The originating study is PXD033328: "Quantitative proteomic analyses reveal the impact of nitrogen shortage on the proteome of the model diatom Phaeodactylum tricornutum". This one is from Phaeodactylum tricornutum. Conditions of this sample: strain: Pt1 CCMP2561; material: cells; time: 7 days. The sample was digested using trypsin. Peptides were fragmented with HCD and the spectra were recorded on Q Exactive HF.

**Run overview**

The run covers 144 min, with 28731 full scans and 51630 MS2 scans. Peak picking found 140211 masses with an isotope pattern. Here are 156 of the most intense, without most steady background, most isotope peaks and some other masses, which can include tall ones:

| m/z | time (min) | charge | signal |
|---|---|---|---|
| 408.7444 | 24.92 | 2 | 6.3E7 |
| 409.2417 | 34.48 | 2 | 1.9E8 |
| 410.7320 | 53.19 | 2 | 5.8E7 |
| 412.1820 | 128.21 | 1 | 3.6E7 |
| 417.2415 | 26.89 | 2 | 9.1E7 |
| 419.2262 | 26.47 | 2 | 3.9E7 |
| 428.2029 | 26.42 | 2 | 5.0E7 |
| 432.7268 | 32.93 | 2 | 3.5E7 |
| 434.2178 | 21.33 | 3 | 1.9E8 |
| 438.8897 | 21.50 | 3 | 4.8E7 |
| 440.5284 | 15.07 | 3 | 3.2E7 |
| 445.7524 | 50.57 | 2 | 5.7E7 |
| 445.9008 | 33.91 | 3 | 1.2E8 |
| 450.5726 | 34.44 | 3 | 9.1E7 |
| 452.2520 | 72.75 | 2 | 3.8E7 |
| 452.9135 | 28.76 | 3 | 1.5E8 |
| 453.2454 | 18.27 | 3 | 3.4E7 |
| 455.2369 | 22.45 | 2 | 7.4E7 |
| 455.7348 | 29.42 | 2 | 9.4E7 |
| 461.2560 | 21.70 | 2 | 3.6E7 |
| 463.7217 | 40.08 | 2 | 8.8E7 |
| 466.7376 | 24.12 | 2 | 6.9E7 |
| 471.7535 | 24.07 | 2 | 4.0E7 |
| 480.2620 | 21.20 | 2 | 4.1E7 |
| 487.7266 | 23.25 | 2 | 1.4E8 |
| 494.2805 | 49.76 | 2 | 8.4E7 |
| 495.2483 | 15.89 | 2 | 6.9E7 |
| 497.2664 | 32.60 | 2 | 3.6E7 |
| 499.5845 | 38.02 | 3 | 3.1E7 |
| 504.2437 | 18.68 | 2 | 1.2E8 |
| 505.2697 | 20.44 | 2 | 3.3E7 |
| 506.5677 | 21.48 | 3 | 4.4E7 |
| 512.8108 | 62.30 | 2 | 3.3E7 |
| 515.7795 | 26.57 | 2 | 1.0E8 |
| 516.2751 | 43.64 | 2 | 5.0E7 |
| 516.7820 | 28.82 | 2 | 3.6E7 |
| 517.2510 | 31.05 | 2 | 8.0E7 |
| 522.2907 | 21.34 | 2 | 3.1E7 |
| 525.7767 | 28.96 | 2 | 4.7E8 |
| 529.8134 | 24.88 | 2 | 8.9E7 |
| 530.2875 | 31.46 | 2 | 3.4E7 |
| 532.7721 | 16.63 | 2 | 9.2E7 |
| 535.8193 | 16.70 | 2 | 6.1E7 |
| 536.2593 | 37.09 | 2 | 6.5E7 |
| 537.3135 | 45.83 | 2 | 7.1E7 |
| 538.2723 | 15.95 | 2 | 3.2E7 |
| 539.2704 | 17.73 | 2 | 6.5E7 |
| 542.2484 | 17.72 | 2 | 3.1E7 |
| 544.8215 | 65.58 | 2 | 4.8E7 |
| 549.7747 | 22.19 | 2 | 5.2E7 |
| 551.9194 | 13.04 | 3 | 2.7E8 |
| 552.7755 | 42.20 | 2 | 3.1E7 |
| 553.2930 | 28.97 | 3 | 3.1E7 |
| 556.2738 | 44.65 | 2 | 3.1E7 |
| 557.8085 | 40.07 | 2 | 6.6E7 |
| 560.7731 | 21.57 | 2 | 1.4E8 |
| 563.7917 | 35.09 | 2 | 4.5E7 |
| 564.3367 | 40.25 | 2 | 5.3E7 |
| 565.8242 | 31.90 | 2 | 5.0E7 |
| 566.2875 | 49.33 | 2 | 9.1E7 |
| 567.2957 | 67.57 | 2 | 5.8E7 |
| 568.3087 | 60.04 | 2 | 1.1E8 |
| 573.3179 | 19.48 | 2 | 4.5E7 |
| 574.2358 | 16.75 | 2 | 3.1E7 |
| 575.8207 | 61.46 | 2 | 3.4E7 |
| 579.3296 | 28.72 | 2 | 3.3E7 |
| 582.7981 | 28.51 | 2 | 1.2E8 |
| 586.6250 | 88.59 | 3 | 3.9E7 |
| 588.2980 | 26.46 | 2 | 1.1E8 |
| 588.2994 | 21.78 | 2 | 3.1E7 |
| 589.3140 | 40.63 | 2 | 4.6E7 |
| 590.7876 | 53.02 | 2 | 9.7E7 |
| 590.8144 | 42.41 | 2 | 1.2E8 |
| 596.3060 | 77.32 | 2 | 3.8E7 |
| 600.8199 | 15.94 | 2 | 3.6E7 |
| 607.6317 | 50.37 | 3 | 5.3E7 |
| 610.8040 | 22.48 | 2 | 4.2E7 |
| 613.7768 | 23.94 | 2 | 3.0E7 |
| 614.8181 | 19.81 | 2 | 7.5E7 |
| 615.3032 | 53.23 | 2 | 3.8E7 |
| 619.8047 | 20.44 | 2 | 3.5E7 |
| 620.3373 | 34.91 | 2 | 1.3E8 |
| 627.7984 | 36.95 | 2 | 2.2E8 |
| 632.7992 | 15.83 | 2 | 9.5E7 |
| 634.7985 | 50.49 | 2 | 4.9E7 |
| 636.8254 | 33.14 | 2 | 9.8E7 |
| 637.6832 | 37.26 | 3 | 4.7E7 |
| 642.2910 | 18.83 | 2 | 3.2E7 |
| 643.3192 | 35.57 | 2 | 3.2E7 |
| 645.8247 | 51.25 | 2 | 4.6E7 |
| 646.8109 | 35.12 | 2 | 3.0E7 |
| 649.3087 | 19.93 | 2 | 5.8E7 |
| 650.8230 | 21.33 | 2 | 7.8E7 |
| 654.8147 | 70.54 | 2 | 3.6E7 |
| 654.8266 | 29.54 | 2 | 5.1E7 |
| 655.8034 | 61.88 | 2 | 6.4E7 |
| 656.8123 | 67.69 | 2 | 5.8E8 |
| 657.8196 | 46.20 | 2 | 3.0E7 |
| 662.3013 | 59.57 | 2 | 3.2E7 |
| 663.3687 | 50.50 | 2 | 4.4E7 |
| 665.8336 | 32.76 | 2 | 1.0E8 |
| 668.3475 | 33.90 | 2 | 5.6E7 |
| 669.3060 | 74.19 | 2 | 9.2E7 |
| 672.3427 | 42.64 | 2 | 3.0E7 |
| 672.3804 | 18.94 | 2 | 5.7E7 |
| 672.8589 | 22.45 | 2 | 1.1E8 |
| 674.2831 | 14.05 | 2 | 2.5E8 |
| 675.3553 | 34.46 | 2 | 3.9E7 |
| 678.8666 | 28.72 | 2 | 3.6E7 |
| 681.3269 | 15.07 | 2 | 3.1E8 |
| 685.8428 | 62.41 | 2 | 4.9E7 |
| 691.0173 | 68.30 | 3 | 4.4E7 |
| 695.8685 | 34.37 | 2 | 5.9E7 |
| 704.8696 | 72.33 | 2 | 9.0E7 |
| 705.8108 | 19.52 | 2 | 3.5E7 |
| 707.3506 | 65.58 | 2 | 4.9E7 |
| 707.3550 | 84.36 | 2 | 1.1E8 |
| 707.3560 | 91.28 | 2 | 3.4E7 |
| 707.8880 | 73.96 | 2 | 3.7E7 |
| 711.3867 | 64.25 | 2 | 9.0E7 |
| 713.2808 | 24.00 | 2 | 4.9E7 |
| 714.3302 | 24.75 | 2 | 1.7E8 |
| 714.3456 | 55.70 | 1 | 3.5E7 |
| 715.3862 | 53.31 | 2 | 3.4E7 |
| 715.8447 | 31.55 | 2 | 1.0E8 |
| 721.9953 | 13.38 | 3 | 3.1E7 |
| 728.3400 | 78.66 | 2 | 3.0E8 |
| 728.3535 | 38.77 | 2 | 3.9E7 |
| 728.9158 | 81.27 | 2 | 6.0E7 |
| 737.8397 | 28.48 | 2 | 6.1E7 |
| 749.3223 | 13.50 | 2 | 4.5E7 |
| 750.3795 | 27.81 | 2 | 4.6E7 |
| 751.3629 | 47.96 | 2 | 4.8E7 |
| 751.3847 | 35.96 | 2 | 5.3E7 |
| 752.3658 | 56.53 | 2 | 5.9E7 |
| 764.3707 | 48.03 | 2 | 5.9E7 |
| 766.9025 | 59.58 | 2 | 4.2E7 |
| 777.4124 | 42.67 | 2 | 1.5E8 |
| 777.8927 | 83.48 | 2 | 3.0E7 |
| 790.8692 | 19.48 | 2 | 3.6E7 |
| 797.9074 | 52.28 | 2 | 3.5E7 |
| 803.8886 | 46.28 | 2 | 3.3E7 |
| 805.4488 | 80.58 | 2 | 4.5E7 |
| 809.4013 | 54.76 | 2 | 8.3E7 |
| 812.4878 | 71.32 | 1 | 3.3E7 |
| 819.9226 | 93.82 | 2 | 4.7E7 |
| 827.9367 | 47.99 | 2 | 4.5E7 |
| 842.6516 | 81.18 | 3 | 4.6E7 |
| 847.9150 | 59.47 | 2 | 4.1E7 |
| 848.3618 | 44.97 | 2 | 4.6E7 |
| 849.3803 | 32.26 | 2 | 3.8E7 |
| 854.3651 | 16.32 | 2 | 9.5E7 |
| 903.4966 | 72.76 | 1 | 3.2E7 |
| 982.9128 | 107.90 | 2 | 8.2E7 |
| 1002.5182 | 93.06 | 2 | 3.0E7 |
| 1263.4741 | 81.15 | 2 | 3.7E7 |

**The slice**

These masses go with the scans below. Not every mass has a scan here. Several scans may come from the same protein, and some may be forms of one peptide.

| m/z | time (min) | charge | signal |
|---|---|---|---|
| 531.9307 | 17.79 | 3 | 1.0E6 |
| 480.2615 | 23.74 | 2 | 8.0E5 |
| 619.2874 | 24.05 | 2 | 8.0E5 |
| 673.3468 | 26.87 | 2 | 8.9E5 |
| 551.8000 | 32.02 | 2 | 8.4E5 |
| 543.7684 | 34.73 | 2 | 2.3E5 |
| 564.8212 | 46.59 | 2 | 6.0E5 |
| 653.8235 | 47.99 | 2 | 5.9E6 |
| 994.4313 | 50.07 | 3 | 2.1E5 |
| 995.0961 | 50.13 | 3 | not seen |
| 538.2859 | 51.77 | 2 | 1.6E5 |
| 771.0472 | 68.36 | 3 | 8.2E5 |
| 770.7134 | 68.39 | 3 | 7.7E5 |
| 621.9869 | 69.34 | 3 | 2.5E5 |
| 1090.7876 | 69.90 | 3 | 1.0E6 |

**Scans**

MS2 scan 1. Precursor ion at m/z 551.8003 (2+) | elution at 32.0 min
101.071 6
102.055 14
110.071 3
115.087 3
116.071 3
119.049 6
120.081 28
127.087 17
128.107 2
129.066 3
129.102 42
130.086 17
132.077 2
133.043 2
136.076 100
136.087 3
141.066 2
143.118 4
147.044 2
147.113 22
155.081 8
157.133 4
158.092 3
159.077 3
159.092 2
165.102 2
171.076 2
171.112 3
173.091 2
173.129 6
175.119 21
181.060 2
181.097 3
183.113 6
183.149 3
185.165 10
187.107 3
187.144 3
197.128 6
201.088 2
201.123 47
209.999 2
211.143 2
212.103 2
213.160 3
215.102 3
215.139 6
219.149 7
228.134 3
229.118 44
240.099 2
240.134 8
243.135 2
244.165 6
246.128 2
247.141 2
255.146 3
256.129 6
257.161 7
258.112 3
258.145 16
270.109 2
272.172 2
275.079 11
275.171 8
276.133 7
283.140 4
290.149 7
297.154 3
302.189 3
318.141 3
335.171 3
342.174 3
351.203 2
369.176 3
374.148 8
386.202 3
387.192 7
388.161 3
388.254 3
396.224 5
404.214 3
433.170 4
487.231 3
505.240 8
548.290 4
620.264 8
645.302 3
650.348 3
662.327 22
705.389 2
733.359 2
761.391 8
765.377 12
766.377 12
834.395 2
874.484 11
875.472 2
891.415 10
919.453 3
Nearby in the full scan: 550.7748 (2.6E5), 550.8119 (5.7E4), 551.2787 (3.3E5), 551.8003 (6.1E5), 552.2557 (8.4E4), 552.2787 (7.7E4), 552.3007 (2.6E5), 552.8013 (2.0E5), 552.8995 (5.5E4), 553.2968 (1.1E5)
Candidates:
#1 VELVNC[Carbamidomethyl]IQK	very strong, 99%
Ions assigned:
mz,ion
147.113,y1
275.171,y2
388.254,y3
548.290,y4
662.327,y5
761.391,y6
874.484,y7
229.118,b2
129.102,y1-H2O
130.086,y1-NH3
257.161,y2-H2O
258.145,y2-NH3
645.302,y5-NH3
201.123,a2
374.148,internal VNC[Carbamidomethyl]
388.161,internal NC[Carbamidomethyl]I
487.231,internal LVNC[Carbamidomethyl]
101.071,immonium Q
102.055,immonium E
133.043,immonium C(cam)

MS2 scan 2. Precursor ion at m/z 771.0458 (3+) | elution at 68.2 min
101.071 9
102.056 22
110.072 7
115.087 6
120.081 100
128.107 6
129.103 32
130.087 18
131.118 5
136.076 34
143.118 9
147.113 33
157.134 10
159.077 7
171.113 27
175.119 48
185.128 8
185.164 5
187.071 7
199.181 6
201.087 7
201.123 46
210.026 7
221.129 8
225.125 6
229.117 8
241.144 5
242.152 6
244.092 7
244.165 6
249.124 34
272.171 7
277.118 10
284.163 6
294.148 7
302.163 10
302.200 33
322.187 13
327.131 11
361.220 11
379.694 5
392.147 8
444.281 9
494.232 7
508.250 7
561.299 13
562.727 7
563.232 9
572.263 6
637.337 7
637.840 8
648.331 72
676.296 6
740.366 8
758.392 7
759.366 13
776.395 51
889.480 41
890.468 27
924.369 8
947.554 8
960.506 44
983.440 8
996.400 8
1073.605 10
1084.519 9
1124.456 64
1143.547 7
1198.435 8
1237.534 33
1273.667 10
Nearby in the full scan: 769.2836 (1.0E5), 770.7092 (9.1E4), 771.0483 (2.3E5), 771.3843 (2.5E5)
Candidates:
#1 LQEHGEDDAELLALQSAESVR with an M+1 precursor	very strong, 99%
Ions assigned:
mz,ion
175.119,y1
361.220,y3
561.299,y5
648.331,y6
776.395,y7
889.480,y8
960.506,y9
1073.605,y10
242.152,b2
508.250,b4
924.369,b8
1124.456,b10
562.727,b10^2+
1237.534,b11
758.392,y7-H2O
759.366,y7-NH3
379.694,y7-H2O^2+
225.125,b2-NH3
676.296,b6-H2O
101.071,immonium Q
102.056,immonium E
110.072,immonium H
563.232,b10^2+ iso1

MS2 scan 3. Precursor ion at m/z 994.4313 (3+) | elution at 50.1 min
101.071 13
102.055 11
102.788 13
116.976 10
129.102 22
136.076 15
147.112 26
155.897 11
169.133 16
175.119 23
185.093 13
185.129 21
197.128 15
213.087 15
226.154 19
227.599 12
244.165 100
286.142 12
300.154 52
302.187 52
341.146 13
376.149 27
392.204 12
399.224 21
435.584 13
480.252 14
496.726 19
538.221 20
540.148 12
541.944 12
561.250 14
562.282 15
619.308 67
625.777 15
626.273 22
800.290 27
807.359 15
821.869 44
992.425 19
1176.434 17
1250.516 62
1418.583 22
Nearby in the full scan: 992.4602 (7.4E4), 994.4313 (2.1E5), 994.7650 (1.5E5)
Candidates:
#1 RPPEPDDNAEELAEPVDDEEDPYDPK	strong, 90%
Ions assigned:
mz,ion
147.112,y1
244.165,y2
619.308,y5
1418.583,y12
480.252,b4
807.359,b7
992.425,b9
496.726,b9^2+
561.250,b10^2+
1250.516,b11
625.777,b11^2+
129.102,y1-H2O
226.154,y2-H2O
821.869,b15-H2O^2+
169.133,internal PV-CO
185.093,internal PD-CO
185.129,internal LA
197.128,internal PV
213.087,internal PD
376.149,internal DPY
102.055,immonium E
136.076,immonium Y

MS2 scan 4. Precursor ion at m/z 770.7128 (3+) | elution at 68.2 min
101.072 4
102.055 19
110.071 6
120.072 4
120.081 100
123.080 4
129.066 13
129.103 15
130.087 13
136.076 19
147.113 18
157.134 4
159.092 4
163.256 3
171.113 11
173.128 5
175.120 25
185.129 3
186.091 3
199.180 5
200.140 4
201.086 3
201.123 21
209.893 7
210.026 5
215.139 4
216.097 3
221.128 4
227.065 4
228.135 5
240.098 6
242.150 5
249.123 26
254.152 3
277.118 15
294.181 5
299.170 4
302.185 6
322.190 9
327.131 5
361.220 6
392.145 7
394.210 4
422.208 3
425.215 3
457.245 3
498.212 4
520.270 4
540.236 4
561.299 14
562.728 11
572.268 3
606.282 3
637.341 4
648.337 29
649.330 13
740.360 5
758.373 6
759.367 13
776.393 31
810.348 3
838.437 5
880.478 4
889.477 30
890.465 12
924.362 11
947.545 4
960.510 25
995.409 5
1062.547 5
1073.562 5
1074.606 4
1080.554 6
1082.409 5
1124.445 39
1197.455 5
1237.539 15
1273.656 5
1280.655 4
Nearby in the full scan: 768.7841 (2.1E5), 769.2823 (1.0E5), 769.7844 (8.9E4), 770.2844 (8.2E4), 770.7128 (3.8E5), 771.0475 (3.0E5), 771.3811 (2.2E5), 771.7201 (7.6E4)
Candidates:
#1 LQEHGEDDAELLALQSAESVR	very strong, 99%
Ions assigned:
mz,ion
175.120,y1
361.220,y3
561.299,y5
648.337,y6
776.393,y7
889.477,y8
960.510,y9
242.150,b2
924.362,b8
995.409,b9
498.212,b9^2+
1124.445,b10
562.728,b10^2+
1237.539,b11
758.373,y7-H2O
759.367,y7-NH3
101.072,immonium Q
102.055,immonium E
110.071,immonium H

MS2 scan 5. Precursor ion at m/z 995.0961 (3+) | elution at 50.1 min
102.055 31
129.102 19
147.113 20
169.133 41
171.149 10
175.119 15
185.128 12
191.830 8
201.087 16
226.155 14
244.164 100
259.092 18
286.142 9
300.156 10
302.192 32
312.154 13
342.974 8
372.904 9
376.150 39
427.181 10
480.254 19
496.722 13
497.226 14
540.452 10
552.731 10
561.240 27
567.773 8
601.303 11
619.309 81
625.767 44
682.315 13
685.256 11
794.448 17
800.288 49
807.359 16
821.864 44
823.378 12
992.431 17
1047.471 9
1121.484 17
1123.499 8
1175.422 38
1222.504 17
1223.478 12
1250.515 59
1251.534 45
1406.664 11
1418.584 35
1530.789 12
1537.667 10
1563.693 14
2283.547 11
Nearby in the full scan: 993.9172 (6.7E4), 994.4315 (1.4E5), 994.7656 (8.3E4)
Candidates:
#1 RPPEPDDNAEELAEPVDDEEDPYDPK with an M+2 precursor	strong, 90%
Ions assigned:
mz,ion
147.113,y1
244.164,y2
619.309,y5
1418.584,y12
1251.534,y22^2+
480.254,b4
807.359,b7
992.431,b9
496.722,b9^2+
1121.484,b10
561.240,b10^2+
1250.515,b11
625.767,b11^2+
682.315,b12^2+
1563.693,b14
129.102,y1-H2O
226.155,y2-H2O
601.303,y5-H2O
552.731,b10-NH3^2+
821.864,b15-H2O^2+
185.128,internal LA
201.087,internal AE
259.092,internal EE
312.154,internal PVD
376.150,internal DPY
427.181,internal PVDD
102.055,immonium E
497.226,b9^2+ iso1

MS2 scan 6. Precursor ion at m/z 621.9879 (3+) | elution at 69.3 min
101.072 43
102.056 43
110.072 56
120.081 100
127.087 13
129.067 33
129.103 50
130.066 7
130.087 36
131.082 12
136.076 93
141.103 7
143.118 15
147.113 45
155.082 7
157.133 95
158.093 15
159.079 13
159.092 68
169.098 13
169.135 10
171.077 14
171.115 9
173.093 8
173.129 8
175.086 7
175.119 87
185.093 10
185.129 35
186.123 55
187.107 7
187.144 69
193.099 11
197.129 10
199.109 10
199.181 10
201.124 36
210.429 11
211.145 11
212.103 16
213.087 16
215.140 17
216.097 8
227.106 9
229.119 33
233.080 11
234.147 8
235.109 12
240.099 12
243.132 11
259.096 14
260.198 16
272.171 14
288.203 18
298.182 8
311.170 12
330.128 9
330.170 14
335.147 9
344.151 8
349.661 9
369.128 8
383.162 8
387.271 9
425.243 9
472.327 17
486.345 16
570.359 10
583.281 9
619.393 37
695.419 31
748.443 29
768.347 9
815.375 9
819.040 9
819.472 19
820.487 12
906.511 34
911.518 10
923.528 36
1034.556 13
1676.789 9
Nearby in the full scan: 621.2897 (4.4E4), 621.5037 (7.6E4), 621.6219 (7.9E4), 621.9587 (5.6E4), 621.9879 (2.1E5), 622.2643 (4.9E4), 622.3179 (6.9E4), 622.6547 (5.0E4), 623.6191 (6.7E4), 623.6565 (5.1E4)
Candidates:
#1 AIEEASTQQSAEFALLR	very strong, 99%
Ions assigned:
mz,ion
175.119,y1
288.203,y2
472.327,y4
619.393,y5
748.443,y6
819.472,y7
906.511,y8
1034.556,y9
185.129,b2
158.093,y1-NH3
583.281,b6-H2O
157.133,a2
330.128,internal EEA
101.072,immonium Q
102.056,immonium E
120.081,immonium F

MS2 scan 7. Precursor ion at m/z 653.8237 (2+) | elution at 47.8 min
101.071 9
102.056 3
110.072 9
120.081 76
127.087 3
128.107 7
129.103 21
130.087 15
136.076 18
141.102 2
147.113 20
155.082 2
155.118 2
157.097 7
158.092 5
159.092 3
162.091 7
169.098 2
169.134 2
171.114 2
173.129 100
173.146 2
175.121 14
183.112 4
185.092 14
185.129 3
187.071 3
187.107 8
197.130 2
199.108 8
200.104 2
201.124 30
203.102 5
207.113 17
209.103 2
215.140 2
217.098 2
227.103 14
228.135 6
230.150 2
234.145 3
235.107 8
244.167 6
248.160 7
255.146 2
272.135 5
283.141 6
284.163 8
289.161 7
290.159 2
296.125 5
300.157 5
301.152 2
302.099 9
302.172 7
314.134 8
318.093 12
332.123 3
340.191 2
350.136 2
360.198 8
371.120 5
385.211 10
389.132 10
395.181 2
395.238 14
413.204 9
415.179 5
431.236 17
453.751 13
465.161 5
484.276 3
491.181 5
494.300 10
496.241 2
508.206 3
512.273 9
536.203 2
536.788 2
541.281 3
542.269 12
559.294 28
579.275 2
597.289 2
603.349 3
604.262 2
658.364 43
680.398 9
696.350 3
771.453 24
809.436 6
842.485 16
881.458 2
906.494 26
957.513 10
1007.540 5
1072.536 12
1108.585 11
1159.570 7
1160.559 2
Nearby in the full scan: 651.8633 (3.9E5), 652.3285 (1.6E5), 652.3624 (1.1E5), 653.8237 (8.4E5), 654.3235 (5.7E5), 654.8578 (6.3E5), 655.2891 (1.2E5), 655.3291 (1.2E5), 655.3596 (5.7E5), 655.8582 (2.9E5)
Candidates:
#1 FSDDALVQAAGGR	very strong, 99%
Ions assigned:
mz,ion
175.121,y1
289.161,y3
360.198,y4
431.236,y5
559.294,y6
658.364,y7
771.453,y8
842.485,y9
957.513,y10
1072.536,y11
1159.570,y12
235.107,b2
350.136,b3
465.161,b4
536.203,b5
158.092,y1-NH3
272.135,y3-NH3
542.269,y6-NH3
217.098,b2-H2O
332.123,b3-H2O
207.113,a2
508.206,a5
200.104,internal AAG
300.157,internal DAL
302.099,internal DDA
318.093,internal SDD
389.132,internal SDDA
415.179,internal DDAL
101.071,immonium Q
120.081,immonium F

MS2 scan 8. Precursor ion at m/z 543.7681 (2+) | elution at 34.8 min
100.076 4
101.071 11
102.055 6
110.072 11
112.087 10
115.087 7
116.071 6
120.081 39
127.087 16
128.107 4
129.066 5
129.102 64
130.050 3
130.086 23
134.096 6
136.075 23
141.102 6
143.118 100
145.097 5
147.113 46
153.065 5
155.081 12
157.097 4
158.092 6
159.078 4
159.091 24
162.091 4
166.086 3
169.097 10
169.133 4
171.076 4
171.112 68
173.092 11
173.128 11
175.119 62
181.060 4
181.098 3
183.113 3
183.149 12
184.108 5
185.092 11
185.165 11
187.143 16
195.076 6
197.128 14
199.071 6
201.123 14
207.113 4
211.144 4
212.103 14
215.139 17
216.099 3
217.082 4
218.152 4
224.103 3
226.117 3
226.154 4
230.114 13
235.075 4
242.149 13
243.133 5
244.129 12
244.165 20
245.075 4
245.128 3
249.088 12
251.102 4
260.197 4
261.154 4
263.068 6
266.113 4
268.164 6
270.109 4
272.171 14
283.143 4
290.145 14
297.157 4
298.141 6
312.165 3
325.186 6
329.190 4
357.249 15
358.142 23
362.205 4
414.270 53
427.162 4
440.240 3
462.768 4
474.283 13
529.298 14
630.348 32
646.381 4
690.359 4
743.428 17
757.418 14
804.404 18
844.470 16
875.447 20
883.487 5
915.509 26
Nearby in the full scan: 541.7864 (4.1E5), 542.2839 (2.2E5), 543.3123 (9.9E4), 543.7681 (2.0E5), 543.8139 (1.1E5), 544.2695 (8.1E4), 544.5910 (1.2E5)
Candidates:
#1 NPANTDLWR	strong, 90%
Ions assigned:
mz,ion
175.119,y1
474.283,y3
690.359,y5
804.404,y6
875.447,y7
212.103,b2
283.143,b3
158.092,y1-NH3
195.076,b2-NH3
266.113,b3-NH3
184.108,a2
112.087,immonium R-NH3
159.091,immonium W

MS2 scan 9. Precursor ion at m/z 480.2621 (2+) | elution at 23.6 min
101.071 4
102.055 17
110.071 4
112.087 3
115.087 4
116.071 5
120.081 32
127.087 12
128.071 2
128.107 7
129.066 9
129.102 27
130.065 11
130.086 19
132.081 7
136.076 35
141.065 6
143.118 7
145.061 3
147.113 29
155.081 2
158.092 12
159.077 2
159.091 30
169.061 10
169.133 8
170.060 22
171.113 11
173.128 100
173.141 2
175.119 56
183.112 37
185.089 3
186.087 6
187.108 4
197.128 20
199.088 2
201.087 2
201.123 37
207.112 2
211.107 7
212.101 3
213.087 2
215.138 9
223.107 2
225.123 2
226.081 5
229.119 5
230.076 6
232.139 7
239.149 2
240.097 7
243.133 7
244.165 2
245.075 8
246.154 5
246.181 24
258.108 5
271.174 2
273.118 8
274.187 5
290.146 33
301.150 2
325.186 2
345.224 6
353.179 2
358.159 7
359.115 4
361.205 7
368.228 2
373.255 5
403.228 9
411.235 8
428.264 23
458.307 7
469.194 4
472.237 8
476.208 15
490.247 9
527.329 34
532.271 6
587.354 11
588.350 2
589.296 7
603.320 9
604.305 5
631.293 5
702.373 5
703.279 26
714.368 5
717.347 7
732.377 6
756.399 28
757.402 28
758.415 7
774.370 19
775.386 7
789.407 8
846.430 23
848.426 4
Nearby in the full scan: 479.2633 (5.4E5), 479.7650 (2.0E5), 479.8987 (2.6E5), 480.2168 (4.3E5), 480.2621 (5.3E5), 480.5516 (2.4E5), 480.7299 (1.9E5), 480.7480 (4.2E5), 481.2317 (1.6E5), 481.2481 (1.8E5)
Candidates:
#1 LGSDELVAR	strong, 90%
Ions assigned:
mz,ion
175.119,y1
246.154,y2
345.224,y3
458.307,y4
587.354,y5
702.373,y6
789.407,y7
846.430,y8
171.113,b2
714.368,b7
158.092,y1-NH3
143.118,a2
102.055,immonium E
112.087,immonium R-NH3

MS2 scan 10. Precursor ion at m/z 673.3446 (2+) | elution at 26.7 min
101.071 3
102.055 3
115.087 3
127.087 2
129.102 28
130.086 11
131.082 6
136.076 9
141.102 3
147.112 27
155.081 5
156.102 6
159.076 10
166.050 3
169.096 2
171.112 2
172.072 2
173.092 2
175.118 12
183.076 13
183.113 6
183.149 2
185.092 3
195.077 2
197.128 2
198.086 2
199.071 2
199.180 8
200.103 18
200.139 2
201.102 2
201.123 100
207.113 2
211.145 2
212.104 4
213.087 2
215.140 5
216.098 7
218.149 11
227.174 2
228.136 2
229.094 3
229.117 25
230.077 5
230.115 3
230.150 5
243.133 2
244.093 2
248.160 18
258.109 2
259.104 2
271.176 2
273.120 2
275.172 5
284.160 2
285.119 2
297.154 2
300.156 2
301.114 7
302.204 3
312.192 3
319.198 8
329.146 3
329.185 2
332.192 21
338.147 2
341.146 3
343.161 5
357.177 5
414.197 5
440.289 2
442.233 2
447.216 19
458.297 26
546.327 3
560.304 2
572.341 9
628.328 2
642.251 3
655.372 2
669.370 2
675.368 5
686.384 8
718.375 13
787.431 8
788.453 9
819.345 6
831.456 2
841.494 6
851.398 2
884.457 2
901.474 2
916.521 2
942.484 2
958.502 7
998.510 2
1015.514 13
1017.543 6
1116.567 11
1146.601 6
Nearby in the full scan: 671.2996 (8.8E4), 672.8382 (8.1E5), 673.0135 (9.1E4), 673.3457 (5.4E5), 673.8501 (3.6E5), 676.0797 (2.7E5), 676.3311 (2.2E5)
Candidates:
#1 AQETQLENITAK	strong, 90%
Ions assigned:
mz,ion
147.112,y1
218.149,y2
319.198,y3
546.327,y5
675.368,y6
788.453,y7
916.521,y8
1146.601,y10
200.103,b2
329.146,b3
129.102,y1-H2O
130.086,y1-NH3
200.139,y2-H2O
201.123,y2-NH3
329.185,y6-H2O^2+
183.076,b2-NH3
357.177,internal LEN
101.071,immonium Q
102.055,immonium E
Likely co-fragmented peptide: DITGGNTNNPLTK (2+, m/z 672.84): b2 229.117, y2 248.160, y4 458.297, y5 572.341, y6 686.384, y7 787.431, y8 901.474, y9 958.502, y10 1015.514, y11 1116.567

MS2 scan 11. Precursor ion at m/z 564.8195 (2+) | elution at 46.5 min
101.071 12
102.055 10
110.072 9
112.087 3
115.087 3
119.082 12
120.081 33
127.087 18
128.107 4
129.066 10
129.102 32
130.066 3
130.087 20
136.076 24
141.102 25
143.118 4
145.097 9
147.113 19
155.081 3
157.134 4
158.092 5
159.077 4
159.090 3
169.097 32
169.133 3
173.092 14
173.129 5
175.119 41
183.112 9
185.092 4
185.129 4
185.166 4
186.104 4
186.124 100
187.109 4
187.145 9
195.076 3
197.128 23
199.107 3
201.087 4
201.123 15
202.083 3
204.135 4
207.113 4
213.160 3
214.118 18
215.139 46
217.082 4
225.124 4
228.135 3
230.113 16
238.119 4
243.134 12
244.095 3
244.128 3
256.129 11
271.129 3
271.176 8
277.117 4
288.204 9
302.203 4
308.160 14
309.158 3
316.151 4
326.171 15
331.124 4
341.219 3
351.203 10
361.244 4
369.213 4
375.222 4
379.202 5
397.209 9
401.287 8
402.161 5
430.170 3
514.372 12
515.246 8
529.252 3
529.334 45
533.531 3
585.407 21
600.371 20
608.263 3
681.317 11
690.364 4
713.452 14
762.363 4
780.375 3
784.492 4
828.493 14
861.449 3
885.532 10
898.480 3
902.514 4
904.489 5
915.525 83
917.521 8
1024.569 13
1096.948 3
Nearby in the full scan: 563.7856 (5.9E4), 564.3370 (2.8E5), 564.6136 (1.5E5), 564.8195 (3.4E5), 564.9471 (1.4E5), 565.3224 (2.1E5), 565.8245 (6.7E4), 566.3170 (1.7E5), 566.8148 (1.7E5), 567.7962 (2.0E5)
Candidates:
#1 NVSNEALLLR	very strong, 99%
Ions assigned:
mz,ion
175.119,y1
288.204,y2
401.287,y3
514.372,y4
585.407,y5
828.493,y7
915.525,y8
214.118,b2
158.092,y1-NH3
271.176,y2-NH3
186.124,a2
331.124,internal SNE
402.161,internal SNEA
102.055,immonium E
112.087,immonium R-NH3

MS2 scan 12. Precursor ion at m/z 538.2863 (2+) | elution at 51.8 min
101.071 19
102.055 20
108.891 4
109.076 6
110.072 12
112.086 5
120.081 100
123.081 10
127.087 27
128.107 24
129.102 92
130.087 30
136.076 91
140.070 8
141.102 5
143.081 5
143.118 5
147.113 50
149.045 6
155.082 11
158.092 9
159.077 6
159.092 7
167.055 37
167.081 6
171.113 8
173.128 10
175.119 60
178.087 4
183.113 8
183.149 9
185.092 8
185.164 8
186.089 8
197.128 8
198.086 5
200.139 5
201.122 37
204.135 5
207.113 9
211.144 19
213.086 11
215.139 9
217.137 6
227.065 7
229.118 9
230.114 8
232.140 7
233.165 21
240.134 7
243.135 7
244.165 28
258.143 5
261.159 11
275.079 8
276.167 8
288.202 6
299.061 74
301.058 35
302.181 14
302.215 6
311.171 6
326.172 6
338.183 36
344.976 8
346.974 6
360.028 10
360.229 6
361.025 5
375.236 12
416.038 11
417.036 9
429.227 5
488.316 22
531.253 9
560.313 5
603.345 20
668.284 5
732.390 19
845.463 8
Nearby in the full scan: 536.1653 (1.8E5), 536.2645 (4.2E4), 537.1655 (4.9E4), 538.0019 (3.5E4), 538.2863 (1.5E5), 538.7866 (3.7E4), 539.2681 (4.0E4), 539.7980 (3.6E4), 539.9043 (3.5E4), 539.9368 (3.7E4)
Candidates:
#1 ETLEDLSLR	very strong, 98%
Ions assigned:
mz,ion
175.119,y1
288.202,y2
375.236,y3
488.316,y4
603.345,y5
302.181,y5^2+
732.390,y6
845.463,y7
158.092,y1-NH3
213.086,b2-H2O
326.172,b3-H2O
102.055,a1
112.086,immonium R-NH3

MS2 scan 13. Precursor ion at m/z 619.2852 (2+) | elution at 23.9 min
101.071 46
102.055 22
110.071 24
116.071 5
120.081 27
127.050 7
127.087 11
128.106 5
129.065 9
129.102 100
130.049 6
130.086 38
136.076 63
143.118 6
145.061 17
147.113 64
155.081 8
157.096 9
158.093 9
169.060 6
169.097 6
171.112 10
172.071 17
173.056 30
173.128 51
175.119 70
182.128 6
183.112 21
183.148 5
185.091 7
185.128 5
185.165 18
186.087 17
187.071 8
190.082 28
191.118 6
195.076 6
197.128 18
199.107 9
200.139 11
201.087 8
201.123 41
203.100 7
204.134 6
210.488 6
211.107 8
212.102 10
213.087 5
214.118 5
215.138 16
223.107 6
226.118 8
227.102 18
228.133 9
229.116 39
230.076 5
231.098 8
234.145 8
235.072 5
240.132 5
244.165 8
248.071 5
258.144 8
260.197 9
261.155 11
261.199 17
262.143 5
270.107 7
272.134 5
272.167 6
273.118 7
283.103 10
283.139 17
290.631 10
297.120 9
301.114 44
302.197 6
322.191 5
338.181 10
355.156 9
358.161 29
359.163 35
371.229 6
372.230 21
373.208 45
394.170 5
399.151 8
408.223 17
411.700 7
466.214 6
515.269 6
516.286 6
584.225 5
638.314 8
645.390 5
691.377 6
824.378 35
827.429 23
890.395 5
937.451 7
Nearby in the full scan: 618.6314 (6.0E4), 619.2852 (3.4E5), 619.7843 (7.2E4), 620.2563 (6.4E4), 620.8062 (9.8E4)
Candidates:
#1 DGQIGETEFNK	strong, 95%
Ions assigned:
mz,ion
147.113,y1
261.155,y2
408.223,y3
638.314,y5
824.378,y7
173.056,b2
301.114,b3
129.102,y1-H2O
130.086,y1-NH3
283.103,b3-H2O
145.061,a2
273.118,a3
101.071,immonium Q
102.055,immonium E
120.081,immonium F

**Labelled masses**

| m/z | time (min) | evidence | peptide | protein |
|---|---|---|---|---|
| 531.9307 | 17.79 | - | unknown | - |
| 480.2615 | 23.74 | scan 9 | LGSDELVAR | Tryptophan synthase beta chain-like PALP domain-containing protein (B7GAJ9) |
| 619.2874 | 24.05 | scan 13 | DGQIGETEFNK | Phosphoinositide phospholipase C (B7S3T2) |
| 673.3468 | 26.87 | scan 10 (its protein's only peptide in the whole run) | AQETQLENITAK | DNA topoisomerase 1 (B5Y3I3) (rests on one peptide) |
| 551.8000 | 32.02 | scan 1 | VELVNC[Carbamidomethyl]IQK | Phosphoinositide phospholipase C (B7S3T2) |
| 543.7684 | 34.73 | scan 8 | NPANTDLWR | Phosphoinositide phospholipase C (B7S3T2) |
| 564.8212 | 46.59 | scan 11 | NVSNEALLLR | Phosphoinositide phospholipase C (B7S3T2) |
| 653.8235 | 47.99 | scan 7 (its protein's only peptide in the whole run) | FSDDALVQAAGGR | Uncharacterized protein (A0A8J9X3Y5) (rests on one peptide) |
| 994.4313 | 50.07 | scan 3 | RPPEPDDNAEELAEPVDDEEDPYDPK | Phosphoinositide phospholipase C (B7S3T2) |
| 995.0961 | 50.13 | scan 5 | RPPEPDDNAEELAEPVDDEEDPYDPK with an M+2 precursor | Phosphoinositide phospholipase C (B7S3T2) |
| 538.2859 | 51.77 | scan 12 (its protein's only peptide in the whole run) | ETLEDLSLR | Uncharacterized protein (A0A8J9S9Z3) (rests on one peptide) |
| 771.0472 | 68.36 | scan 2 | LQEHGEDDAELLALQSAESVR with an M+1 precursor | PX domain-containing protein (B7FXK1) |
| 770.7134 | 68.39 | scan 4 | LQEHGEDDAELLALQSAESVR | PX domain-containing protein (B7FXK1) |
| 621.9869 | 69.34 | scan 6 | AIEEASTQQSAEFALLR | PX domain-containing protein (B7FXK1) |
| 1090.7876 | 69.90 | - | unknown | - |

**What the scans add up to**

- Scans 1, 3, 5, 8, 11 and 13: 5 peptides of Phosphoinositide phospholipase C (PHATRDRAFT_bd1000, B7S3T2). These scans cover residues 206-214, 225-234, 245-255, 554-579 and 641-649 of its 889 residues.
- Scans 2, 4 and 6: 2 peptides of PX domain-containing protein (PHATRDRAFT_45401, B7FXK1). These scans cover residues 499-515 and 582-602 of its 830 residues.